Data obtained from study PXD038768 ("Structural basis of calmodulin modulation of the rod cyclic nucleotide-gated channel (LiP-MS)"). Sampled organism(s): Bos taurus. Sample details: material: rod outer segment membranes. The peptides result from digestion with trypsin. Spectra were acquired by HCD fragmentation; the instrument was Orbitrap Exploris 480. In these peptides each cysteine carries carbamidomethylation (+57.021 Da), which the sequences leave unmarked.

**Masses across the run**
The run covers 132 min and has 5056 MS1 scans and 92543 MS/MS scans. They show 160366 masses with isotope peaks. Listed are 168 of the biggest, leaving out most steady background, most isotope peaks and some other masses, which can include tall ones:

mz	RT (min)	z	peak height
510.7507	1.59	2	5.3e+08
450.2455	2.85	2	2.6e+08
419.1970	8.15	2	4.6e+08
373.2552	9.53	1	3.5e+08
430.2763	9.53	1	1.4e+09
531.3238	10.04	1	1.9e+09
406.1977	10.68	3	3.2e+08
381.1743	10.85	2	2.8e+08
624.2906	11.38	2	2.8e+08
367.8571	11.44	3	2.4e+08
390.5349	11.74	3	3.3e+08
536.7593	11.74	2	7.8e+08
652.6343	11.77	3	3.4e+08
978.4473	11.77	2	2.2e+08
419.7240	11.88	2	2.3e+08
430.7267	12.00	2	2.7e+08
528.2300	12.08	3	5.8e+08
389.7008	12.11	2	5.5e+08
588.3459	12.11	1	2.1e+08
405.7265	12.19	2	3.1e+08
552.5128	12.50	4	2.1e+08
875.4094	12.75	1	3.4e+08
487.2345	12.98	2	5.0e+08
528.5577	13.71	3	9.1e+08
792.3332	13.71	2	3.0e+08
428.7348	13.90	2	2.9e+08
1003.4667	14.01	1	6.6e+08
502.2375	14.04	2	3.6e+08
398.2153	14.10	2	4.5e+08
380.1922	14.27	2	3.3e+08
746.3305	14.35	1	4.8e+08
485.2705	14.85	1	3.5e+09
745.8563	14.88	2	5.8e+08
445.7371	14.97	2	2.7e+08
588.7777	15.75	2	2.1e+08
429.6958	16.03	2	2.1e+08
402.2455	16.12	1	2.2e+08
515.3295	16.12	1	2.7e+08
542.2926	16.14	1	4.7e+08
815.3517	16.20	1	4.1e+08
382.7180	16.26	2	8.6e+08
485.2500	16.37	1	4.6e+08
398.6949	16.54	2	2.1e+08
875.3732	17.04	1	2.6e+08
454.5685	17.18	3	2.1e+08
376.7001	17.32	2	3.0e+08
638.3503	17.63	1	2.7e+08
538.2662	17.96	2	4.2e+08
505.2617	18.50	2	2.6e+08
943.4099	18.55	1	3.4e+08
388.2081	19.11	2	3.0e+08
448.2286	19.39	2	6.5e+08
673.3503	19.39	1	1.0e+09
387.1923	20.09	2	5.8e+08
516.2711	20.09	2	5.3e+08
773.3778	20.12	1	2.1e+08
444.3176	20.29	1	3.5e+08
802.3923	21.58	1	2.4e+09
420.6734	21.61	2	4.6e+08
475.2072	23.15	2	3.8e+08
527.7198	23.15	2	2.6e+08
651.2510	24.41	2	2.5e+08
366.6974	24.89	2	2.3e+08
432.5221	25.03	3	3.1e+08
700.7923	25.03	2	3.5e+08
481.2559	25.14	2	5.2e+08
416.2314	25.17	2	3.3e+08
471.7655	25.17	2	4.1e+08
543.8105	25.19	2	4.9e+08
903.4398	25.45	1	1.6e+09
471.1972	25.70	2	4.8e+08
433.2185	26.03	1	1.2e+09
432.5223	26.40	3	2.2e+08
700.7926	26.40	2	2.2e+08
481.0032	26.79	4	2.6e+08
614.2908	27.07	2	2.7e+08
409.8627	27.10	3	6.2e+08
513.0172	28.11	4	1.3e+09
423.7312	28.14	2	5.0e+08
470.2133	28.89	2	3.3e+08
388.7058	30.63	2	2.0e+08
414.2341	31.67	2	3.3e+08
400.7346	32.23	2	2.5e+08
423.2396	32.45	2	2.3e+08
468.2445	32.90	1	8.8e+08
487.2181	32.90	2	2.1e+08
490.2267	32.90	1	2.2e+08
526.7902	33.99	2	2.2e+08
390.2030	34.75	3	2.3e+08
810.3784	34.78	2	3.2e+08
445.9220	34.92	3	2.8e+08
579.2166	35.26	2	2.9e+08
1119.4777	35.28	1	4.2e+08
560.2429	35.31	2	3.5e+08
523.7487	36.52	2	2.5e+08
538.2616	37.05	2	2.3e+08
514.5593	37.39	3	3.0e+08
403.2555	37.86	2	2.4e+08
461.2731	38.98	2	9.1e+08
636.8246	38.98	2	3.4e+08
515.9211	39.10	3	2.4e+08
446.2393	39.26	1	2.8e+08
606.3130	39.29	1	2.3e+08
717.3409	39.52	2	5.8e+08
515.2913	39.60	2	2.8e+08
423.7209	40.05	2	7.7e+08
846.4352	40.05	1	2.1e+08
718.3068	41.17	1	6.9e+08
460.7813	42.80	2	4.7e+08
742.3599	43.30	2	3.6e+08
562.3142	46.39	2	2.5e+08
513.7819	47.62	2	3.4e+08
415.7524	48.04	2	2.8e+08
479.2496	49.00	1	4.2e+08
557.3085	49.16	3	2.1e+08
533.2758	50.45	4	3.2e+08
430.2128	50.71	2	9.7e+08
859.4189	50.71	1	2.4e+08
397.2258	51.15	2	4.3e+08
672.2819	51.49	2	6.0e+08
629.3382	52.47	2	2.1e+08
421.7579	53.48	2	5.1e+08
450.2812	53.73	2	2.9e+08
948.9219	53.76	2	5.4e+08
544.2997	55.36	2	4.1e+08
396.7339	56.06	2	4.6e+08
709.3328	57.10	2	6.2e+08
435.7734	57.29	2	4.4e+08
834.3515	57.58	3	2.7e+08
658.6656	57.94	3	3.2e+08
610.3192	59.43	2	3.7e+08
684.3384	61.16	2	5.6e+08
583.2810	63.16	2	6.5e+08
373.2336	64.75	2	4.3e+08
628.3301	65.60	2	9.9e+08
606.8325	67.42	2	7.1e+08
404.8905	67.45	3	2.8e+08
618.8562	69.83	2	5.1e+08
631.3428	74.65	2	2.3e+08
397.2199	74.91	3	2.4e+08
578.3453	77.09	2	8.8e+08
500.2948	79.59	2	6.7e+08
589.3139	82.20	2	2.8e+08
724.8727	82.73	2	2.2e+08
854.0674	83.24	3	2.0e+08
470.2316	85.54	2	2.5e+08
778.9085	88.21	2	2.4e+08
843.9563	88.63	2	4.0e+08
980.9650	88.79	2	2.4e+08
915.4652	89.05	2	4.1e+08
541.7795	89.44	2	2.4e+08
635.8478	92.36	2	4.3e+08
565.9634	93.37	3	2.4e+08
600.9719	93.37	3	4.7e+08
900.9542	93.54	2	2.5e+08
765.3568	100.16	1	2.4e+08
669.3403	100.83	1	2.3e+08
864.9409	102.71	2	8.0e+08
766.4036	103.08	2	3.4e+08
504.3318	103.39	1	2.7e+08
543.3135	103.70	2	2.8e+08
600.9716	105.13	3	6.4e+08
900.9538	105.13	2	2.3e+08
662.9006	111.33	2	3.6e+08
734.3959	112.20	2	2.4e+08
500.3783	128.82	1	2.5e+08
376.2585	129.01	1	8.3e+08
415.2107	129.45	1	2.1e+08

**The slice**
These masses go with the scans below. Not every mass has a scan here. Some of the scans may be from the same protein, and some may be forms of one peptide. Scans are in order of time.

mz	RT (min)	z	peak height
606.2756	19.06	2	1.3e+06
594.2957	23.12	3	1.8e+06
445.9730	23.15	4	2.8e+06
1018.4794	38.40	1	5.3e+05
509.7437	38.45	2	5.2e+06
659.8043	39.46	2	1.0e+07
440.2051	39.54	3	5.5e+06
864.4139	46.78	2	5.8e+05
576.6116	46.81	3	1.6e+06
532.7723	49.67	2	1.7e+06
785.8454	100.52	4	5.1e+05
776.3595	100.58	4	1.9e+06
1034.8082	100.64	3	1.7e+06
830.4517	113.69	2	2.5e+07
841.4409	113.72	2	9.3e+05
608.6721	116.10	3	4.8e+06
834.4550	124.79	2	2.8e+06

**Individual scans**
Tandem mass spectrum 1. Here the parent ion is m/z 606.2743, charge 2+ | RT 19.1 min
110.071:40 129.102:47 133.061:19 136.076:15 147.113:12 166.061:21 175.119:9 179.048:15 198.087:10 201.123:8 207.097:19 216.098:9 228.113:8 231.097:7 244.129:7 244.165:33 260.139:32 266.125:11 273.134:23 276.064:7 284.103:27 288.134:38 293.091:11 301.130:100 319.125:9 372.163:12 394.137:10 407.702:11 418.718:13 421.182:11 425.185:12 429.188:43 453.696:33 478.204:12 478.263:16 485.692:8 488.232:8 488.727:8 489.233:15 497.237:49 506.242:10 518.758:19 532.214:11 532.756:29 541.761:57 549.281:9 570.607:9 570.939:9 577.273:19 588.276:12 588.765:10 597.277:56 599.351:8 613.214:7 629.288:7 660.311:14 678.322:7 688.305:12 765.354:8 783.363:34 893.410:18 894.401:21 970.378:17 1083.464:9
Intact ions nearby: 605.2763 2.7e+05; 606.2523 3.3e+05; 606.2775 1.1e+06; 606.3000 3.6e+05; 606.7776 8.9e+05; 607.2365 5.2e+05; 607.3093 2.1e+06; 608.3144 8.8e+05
Marked peaks: imm. H = 110.071; imm. Y = 136.076; y2 = 207.097; a2 = 273.134; b2 = 301.130; int. PGHE = 421.182; b7++ = 425.185; b3 = 429.188; b8++ = 453.696; int. PGHEG = 478.204; int. PGHEGV = 577.273; y6 = 629.288; y8-H2O = 765.354; y8 = 783.363; y9-H2O = 893.410; y9-NH3 = 894.401
ID: YHQPGHEGVTS
Estimated confidence: 99%
Source protein: CD151 antigen (CD151, Q3ZBH3)

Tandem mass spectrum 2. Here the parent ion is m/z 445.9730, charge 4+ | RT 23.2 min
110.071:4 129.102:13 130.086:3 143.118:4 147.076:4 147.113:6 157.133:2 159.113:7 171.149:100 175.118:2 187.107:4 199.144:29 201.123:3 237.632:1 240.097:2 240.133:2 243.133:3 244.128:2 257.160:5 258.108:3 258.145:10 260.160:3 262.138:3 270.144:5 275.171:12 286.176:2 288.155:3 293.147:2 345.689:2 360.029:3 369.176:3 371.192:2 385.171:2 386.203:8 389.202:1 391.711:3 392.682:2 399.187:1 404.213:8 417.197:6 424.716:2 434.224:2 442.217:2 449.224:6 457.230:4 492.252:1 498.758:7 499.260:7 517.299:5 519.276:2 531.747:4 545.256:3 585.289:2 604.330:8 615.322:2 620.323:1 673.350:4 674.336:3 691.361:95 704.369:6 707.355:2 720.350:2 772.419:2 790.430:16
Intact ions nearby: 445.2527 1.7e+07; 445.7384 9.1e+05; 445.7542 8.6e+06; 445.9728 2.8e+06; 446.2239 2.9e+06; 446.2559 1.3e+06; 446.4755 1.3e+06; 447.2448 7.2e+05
Marked peaks: imm. H = 110.071; y1-H2O = 129.102; y1-NH3 = 130.086; y1 = 147.113; y2-H2O = 244.128; y2 = 262.138; b4++ = 293.147; y13+++ = 442.217; b3 = 457.230; y5 = 519.276; b9++ = 531.747; b4 = 585.289; y6 = 620.323
ID: RYHQPGHEGVTSAVDK
Estimated confidence: 90%
Source protein: CD151 antigen (CD151, Q3ZBH3)
Likely co-fragmented peptide: VVSSIEQK/2 at m/z 445.25, with b2 = 199.144; y2 = 275.171; b3 = 286.176; y3 = 404.213; y4 = 517.299; y5 = 604.330; y6 = 691.361; y7 = 790.430

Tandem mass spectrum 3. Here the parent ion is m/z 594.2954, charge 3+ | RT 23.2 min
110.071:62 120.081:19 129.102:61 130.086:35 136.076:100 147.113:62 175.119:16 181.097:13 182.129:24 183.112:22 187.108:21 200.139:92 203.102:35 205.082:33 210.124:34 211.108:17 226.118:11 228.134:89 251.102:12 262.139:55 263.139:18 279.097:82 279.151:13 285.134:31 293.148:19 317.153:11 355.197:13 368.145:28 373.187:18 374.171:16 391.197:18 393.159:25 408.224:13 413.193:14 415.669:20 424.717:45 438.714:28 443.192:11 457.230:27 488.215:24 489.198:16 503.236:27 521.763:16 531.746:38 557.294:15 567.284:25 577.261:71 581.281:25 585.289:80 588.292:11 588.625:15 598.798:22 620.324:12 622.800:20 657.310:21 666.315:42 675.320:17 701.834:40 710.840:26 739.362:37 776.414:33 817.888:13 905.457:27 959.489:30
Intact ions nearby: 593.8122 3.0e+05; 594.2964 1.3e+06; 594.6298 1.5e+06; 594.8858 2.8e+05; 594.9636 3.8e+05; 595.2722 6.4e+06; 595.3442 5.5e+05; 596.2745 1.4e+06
The same neutral mass as scan 2, at another charge and at about the same time. Recurring here: scan 2's b3, b4, b4++, b9++, y1, y2 and y6.
Marked peaks: imm. H = 110.071; y1-H2O = 129.102; y1-NH3 = 130.086; imm. Y = 136.076; y1 = 147.113; int. QP = 226.118; y2 = 262.139; b4++ = 293.148; b7++ = 438.714; b3 = 457.230; b8++ = 503.236; y10++ = 521.763; b9++ = 531.746; a4 = 557.294; b4-H2O = 567.284; b10++ = 581.281; b4 = 585.289; prec-H2O+++ = 588.292; prec-NH3+++ = 588.625; y12++ = 598.798; y6 = 620.324; b11-H2O++ = 622.800; b12-H2O++ = 666.315; b12++ = 675.320; b13-H2O++ = 701.834; b13++ = 710.840; b6 = 739.362; y8 = 776.414; b15++ = 817.888; y9 = 905.457
ID: RYHQPGHEGVTSAVDK
Estimated confidence: 99%
Source protein: CD151 antigen (CD151, Q3ZBH3)

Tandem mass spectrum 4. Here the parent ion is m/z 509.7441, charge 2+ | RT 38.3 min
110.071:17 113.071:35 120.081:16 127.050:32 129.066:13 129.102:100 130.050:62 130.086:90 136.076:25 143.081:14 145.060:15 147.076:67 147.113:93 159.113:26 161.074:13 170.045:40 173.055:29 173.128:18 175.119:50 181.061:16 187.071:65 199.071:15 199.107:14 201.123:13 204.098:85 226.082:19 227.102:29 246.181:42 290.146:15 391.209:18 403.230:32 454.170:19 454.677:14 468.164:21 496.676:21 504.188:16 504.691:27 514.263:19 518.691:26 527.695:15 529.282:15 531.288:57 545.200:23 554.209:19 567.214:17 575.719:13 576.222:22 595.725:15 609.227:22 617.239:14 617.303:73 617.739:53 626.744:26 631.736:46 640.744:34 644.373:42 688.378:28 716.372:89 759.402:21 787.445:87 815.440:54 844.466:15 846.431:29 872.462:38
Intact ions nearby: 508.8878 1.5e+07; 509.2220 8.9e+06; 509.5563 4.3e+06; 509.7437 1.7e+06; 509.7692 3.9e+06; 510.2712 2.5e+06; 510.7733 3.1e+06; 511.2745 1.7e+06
Marked peaks: a2 = 145.060; b2 = 173.055; y1 = 175.119; y2 = 290.146; y3 = 403.230; y4-NH3 = 514.263; y4 = 531.288; y5 = 644.373; y6 = 759.402; y7 = 846.431
ID: GDSDLQLDR
Estimated confidence: 90%
Source protein: Tubulin beta-5 chain (TUBB5, Q2KJD0)

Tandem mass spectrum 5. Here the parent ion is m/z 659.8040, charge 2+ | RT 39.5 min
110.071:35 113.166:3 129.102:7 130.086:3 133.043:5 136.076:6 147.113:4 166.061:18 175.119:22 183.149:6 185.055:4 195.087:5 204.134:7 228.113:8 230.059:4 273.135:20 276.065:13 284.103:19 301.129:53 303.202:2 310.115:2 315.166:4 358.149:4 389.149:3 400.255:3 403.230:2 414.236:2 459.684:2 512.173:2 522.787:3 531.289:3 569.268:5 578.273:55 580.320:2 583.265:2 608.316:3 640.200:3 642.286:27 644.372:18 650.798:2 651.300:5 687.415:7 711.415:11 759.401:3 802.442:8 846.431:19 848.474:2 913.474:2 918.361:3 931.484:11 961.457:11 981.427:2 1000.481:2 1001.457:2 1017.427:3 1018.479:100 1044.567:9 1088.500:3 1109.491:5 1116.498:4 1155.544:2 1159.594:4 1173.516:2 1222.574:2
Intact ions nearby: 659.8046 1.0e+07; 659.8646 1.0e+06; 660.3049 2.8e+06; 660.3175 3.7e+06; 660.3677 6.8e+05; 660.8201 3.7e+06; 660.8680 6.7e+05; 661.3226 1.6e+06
Against scan 4, the neutral mass is about 300.12 Da heavier. Recurring here: scan 4's y1, y3, y4, y5, y6 and y7.
Marked peaks: imm. H = 110.071; imm. Y = 136.076; y1 = 175.119; int. HG = 195.087; a2 = 273.135; b2 = 301.129; int. HGD = 310.115; b3 = 358.149; y3 = 403.230; y4 = 531.289; y10-H2O++ = 569.268; y10++ = 578.273; y5 = 644.372; prec-H2O++ = 650.798; y6 = 759.401; y7 = 846.431; y8 = 961.457; y9-NH3 = 1001.457; y9 = 1018.479; y10 = 1155.544
ID: YHGDSDLQLDR
Estimated confidence: 99%
Source protein: Tubulin beta-5 chain (TUBB5, Q2KJD0)

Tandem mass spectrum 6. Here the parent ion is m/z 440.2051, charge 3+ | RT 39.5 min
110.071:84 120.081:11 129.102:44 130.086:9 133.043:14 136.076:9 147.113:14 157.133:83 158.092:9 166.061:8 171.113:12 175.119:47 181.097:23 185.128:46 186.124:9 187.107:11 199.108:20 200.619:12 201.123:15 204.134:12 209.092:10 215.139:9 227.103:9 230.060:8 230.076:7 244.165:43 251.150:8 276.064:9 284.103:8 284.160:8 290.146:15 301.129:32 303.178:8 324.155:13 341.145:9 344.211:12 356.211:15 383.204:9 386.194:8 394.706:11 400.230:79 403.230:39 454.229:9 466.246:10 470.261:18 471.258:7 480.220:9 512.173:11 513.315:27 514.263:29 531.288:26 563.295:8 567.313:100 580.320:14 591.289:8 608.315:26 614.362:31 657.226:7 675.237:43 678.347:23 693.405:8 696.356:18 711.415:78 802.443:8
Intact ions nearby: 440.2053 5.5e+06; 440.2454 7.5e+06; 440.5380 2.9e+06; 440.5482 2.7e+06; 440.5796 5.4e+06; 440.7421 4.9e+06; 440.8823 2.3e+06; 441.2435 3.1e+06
Same neutral mass as scan 5, at another charge and at about the same time. The peaks in common include that scan's b2, y1, y3 and y4.
Marked peaks: imm. H = 110.071; imm. Y = 136.076; y1-NH3 = 158.092; y1 = 175.119; y2 = 290.146; b2 = 301.129; y3 = 403.230; int. DLQL = 470.261; y4-NH3 = 514.263; y4 = 531.288; b6-H2O = 657.226; b6 = 675.237
ID: YHGDSDLQLDR
Estimated confidence: 99%
Source protein: Tubulin beta-5 chain (TUBB5, Q2KJD0)

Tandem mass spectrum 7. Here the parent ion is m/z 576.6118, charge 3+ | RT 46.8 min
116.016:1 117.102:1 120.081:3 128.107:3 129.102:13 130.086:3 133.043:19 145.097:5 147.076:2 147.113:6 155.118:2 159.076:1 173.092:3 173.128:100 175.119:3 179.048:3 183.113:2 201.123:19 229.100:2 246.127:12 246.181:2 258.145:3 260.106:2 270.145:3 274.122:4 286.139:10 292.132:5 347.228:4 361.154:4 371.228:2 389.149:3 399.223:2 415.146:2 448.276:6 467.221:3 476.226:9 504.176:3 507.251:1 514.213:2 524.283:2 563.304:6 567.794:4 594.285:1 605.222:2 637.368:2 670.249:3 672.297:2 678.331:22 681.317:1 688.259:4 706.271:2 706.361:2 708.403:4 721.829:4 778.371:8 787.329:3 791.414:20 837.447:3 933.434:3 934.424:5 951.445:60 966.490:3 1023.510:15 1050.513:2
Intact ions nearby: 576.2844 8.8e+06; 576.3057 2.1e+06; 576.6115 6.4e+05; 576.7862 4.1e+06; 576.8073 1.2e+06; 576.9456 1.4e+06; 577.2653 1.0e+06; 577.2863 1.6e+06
Marked peaks: imm. F = 120.081; a2 = 145.097; b2 = 173.092; y1 = 175.119; y5 = 507.251; y6 = 594.285; y12++ = 672.297; y7 = 681.317; y13++ = 721.829; y14++ = 778.371
ID: TALVERDDFSSGTSSR
Estimated confidence: 90%
Source protein: Glycerol-3-phosphate dehydrogenase, mitochondrial (GPD2, A6QLU1)
Likely co-fragmented peptide: KGEEALFTTR/2 at m/z 576.31, with y4 = 524.283; y5 = 637.368; y6 = 708.403; y7 = 837.447; y8 = 966.490; y9 = 1023.510

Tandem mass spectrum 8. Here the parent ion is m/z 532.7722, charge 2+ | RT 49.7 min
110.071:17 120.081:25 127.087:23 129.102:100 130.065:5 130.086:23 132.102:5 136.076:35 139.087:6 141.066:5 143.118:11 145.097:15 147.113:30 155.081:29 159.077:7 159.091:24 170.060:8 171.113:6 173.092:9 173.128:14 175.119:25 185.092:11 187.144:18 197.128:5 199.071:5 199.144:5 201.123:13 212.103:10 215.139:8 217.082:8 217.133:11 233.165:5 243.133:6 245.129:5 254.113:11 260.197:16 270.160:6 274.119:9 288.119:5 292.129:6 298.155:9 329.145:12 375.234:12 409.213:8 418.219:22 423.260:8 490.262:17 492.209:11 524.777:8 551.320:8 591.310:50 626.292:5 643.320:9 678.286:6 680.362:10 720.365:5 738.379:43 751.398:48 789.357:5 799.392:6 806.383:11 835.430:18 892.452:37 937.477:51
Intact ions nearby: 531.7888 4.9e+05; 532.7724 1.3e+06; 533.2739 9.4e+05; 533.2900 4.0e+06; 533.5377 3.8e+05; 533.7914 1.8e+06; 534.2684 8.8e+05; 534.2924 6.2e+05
Marked peaks: imm. F = 120.081; a2 = 145.097; b2-H2O = 155.081; b2 = 173.092; y1 = 175.119; b3-H2O = 212.103; y3 = 375.234; y7-H2O++ = 409.213; y7++ = 418.219; y4 = 490.262; y5 = 591.310; y6-H2O = 720.365; y6 = 738.379; y7 = 835.430; y8 = 892.452
ID: ATGPFTDTVR
Estimated confidence: 99%
Source protein: Glycerol-3-phosphate dehydrogenase, mitochondrial (GPD2, A6QLU1)

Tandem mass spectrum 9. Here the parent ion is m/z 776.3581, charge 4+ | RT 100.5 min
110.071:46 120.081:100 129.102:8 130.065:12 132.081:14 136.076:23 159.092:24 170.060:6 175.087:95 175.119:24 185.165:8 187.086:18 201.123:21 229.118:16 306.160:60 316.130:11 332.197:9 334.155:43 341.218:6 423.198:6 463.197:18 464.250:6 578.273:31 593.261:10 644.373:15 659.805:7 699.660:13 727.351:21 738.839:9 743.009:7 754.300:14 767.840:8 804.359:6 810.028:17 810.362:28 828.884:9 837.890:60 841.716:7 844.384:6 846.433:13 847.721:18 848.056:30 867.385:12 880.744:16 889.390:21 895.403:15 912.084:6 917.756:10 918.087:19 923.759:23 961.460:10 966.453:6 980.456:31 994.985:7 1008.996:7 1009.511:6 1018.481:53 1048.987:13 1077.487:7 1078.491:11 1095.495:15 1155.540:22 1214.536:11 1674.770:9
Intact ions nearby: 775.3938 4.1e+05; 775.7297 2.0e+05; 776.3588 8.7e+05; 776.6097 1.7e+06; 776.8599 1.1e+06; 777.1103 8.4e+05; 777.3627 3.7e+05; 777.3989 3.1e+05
Compared with scan 5, this peptide measures about 1783.81 Da heavier. Shared peaks include that scan's y1, y5, y7, y8, y9, y10 and y10++.
Marked peaks: imm. H = 110.071; imm. F = 120.081; imm. Y = 136.076; imm. W = 159.092; y1 = 175.119; int. IS = 201.123; int. EV = 229.118; a2 = 306.160; int. WE = 316.130; b2 = 334.155; int. HGID = 423.198; b3 = 463.197; y10++ = 578.273; y5 = 644.373; y11++ = 659.805; y19+++ = 699.660; y13++ = 738.839; y22+++ = 810.028; y22+++ isotope = 810.362; y15-H2O++ = 828.884; y15++ = 837.890; y7 = 846.433; y23+++ = 847.721; y23+++ isotope = 848.056; y24+++ = 880.744; y16++ = 895.403; y25+++ = 923.759; y8 = 961.460; y18++ = 980.456; y9 = 1018.481; y19++ = 1048.987; y10 = 1155.540; y22++ = 1214.536; y15 = 1674.770
ID: FWEVISDEHGIDPTGTYHGDSDLQLDR
Estimated confidence: 99%
Source protein: Tubulin beta-5 chain (TUBB5, Q2KJD0)

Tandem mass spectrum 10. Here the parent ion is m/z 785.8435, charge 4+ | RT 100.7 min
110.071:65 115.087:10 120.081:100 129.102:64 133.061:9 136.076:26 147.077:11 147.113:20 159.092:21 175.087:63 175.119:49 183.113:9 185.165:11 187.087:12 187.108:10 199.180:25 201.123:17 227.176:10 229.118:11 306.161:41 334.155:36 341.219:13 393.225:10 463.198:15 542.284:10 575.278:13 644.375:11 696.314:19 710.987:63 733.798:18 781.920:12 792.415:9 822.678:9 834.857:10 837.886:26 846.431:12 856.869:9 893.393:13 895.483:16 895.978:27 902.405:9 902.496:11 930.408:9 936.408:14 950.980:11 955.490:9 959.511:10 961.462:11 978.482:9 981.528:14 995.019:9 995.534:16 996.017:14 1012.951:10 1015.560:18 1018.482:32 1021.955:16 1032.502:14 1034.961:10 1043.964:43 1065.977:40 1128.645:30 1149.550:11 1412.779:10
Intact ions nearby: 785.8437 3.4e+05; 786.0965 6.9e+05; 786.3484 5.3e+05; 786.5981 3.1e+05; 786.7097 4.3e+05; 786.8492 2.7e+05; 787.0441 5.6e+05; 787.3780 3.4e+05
Marked peaks: imm. H = 110.071; imm. F = 120.081; imm. Y = 136.076; imm. W = 159.092; y1 = 175.119; a2 = 306.161; b2 = 334.155; b3 = 463.198; y5 = 644.375; b12++ = 733.798; y22+++ = 822.678; y15++ = 837.886; y7 = 846.431; y24+++ = 893.393; y25+++ = 936.408; y8 = 961.462; y9 = 1018.482
ID: FWEVISDEHGIDPTGTYHGDSDLQLDR with a calcium ion in place of two protons (+37.947 Da); the site is not settled
Estimated confidence: 40%
Source protein: Tubulin beta-5 chain (TUBB5, Q2KJD0), if the peptide is right

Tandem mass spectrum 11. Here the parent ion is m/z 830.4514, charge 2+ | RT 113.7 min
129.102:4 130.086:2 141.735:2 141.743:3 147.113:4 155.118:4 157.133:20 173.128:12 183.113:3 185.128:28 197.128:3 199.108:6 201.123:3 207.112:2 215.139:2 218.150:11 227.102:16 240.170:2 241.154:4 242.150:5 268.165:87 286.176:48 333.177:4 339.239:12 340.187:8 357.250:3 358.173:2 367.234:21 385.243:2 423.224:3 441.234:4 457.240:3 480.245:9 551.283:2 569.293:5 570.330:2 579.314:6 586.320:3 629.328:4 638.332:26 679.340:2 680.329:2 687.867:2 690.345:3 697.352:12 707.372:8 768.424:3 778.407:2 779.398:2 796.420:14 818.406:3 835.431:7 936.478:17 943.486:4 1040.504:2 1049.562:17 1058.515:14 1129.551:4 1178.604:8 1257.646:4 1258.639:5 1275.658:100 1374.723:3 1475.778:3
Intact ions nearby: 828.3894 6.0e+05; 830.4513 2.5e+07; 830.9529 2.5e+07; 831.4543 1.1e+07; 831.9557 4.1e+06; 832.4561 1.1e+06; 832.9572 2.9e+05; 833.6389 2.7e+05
Marked peaks: y1-H2O = 129.102; y1-NH3 = 130.086; y1 = 147.113; a2 = 157.133; b2 = 185.128; int. VP = 197.128; int. PE-CO = 199.108; y2-NH3 = 201.123; int. LT = 215.139; y2 = 218.150; int. PE = 227.102; b3-H2O = 268.165; b3 = 286.176; y3 = 333.177; int. PEL = 340.187; a4 = 357.250; int. TQQ = 358.173; b4-H2O = 367.234; b4 = 385.243; int. PELT = 441.234; int. TQQV = 457.240; y4 = 480.245; int. PELTQ = 569.293; y5 = 579.314; y11-H2O++ = 629.328; y11++ = 638.332; y12++ = 687.867; y6-NH3 = 690.345; int. PELTQQ = 697.352; y6 = 707.372; y7-NH3 = 818.406; y7 = 835.431; y8 = 936.478; y9 = 1049.562; y10 = 1178.604; y11-H2O = 1257.646; y11-NH3 = 1258.639; y11 = 1275.658; y12 = 1374.723; y13 = 1475.778
ID: ALTVPELTQQVFDAK
Estimated confidence: 99%
Source protein: Tubulin beta-5 chain (TUBB5, Q2KJD0)

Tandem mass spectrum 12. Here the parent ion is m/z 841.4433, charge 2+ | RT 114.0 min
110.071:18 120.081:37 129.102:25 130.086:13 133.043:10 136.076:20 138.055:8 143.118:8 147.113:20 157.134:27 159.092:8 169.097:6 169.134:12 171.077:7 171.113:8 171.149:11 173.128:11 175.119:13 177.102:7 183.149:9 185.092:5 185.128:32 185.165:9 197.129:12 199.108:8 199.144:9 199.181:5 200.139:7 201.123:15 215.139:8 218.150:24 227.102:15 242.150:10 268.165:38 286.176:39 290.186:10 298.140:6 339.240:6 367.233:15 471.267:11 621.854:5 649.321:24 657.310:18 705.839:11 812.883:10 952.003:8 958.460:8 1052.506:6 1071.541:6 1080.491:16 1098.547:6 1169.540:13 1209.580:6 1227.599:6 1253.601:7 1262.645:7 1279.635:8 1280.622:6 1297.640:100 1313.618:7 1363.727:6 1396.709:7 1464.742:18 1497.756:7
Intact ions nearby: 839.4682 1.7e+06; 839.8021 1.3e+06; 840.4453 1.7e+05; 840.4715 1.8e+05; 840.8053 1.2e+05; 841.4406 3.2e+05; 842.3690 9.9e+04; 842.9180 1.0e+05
Against scan 11, the neutral mass is about 21.98 Da heavier. Recurring here: that scan's b2, b3, y1 and y2. Moved by the same mass, divided by the ion's charge: that scan's y8 to 958.460, y9 to 1071.541, y11 to 1297.640, y11++ to 649.321, y12 to 1396.709.
Marked peaks: imm. F = 120.081; y1-H2O = 129.102; y1-NH3 = 130.086; y1 = 147.113; a2 = 157.134; int. VP-CO = 169.134; b2 = 185.128; int. VP = 197.129; int. PE-CO = 199.108; y2-H2O = 200.139; y2-NH3 = 201.123; int. LT = 215.139; y2 = 218.150; int. PE = 227.102; b3-H2O = 268.165; b3 = 286.176; b4-H2O = 367.233; y11++ = 649.321; y8 = 958.460; y9 = 1071.541; y11-H2O = 1279.635; y11-NH3 = 1280.622; y11 = 1297.640; y12 = 1396.709; b13 = 1464.742; y13 = 1497.756
ID: ALTVPELTQQVFDAK with a sodium ion in place of a proton (+21.982 Da) (unlocalised)
Estimated confidence: 90%
Source protein: Tubulin beta-5 chain (TUBB5, Q2KJD0)

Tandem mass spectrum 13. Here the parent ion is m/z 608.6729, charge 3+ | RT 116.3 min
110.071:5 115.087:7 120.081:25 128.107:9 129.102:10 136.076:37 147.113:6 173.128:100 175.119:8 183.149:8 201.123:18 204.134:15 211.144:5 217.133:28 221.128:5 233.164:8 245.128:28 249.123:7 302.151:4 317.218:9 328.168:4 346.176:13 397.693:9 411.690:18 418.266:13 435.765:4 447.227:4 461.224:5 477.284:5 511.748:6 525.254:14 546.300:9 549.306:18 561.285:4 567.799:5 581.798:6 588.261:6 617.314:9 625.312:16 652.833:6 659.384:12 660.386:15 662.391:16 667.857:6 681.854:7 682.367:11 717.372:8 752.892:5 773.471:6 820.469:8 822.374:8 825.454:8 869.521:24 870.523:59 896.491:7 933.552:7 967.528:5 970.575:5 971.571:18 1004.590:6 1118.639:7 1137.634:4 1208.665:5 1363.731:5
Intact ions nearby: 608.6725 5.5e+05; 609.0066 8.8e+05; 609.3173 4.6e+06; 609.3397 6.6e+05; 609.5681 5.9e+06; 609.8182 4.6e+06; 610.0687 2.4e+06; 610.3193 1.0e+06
Marked peaks: imm. F = 120.081; a2 = 173.128; y1 = 175.119; b2 = 201.123; y3-NH3++ = 217.133; y12++ = 682.367; y6 = 820.469; b15++ = 825.454; y7 = 933.552; y8 = 1004.590; y12 = 1363.731
ID: VTFIGNSTAIQELFKR
Estimated confidence: 70%
Source protein: Tubulin beta-5 chain (TUBB5, Q2KJD0), if the peptide is right

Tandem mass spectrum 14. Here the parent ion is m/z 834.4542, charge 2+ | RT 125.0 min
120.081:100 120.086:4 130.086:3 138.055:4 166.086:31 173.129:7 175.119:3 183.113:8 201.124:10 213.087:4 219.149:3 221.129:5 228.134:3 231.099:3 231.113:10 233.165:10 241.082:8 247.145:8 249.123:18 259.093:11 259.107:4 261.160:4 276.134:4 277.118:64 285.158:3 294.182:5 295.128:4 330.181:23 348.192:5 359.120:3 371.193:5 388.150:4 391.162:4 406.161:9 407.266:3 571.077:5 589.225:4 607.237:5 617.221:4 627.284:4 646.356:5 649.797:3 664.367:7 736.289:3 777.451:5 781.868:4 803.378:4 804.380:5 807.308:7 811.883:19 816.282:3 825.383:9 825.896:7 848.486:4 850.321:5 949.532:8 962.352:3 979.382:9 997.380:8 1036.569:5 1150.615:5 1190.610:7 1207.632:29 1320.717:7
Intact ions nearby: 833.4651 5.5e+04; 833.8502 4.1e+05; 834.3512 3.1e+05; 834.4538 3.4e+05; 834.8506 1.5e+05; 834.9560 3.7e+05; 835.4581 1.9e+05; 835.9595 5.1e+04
Marked peaks: imm. F = 120.081; y1-NH3 = 130.086; a2 = 173.129; b2-H2O = 183.113; b2 = 201.124; int. TF-CO = 221.129; int. TF-H2O = 231.113; int. FI-CO = 233.165; int. TF = 249.123; int. FI = 261.160; int. IGN = 285.158; y2 = 294.182; b3-H2O = 330.181; b3 = 348.192; int. IQE = 371.193; y3 = 407.266; y5-H2O = 646.356; y5 = 664.367; y6 = 777.451; y7 = 848.486; y8 = 949.532; y9 = 1036.569; y10 = 1150.615; y11-NH3 = 1190.610; y11 = 1207.632; y12 = 1320.717
ID: VTFIGNSTAIQELFK
Estimated confidence: 99%
Source protein: Tubulin beta-5 chain (TUBB5, Q2KJD0)

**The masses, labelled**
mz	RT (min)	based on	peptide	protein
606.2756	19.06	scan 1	YHQPGHEGVTS	CD151
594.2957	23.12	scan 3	RYHQPGHEGVTSAVDK	CD151
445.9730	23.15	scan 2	RYHQPGHEGVTSAVDK	CD151
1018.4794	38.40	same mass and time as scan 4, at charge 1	GDSDLQLDR	TUBB5
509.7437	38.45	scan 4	GDSDLQLDR	TUBB5
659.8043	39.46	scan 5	YHGDSDLQLDR	TUBB5
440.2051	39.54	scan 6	YHGDSDLQLDR	TUBB5
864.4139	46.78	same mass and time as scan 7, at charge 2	TALVERDDFSSGTSSR	GPD2
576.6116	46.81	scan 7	TALVERDDFSSGTSSR	GPD2
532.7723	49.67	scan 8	ATGPFTDTVR	GPD2
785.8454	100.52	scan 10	FWEVISDEHGIDPTGTYHGDSDLQLDR and a calcium ion in place of two protons (+37.947 Da), position not fixed by the fragments (only a guess)	TUBB5, if the peptide is right
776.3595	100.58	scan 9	FWEVISDEHGIDPTGTYHGDSDLQLDR	TUBB5
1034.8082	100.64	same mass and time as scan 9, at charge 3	FWEVISDEHGIDPTGTYHGDSDLQLDR	TUBB5
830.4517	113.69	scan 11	ALTVPELTQQVFDAK	TUBB5
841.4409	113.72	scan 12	ALTVPELTQQVFDAK and a sodium ion in place of a proton (+21.982 Da), position not fixed by the fragments	TUBB5
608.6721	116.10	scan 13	VTFIGNSTAIQELFKR (uncertain)	TUBB5, if the peptide is right
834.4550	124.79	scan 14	VTFIGNSTAIQELFK	TUBB5

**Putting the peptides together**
- Scans 1, 2 and 3: 2 peptides of CD151 antigen (CD151, Q3ZBH3). These scans cover residues 133-148 of its 253 residues.
- Scans 4, 5, 6, 9, 11, 12 and 14: 5 peptides of Tubulin beta-5 chain (TUBB5, Q2KJD0). These scans cover residues 20-46, 283-297 and 365-379 of its 444 residues. Scans 10 and 13 may belong here too.
- Scans 7 and 8: 2 peptides of Glycerol-3-phosphate dehydrogenase, mitochondrial (GPD2, A6QLU1). These scans cover residues 95-110 and 289-298 of its 727 residues.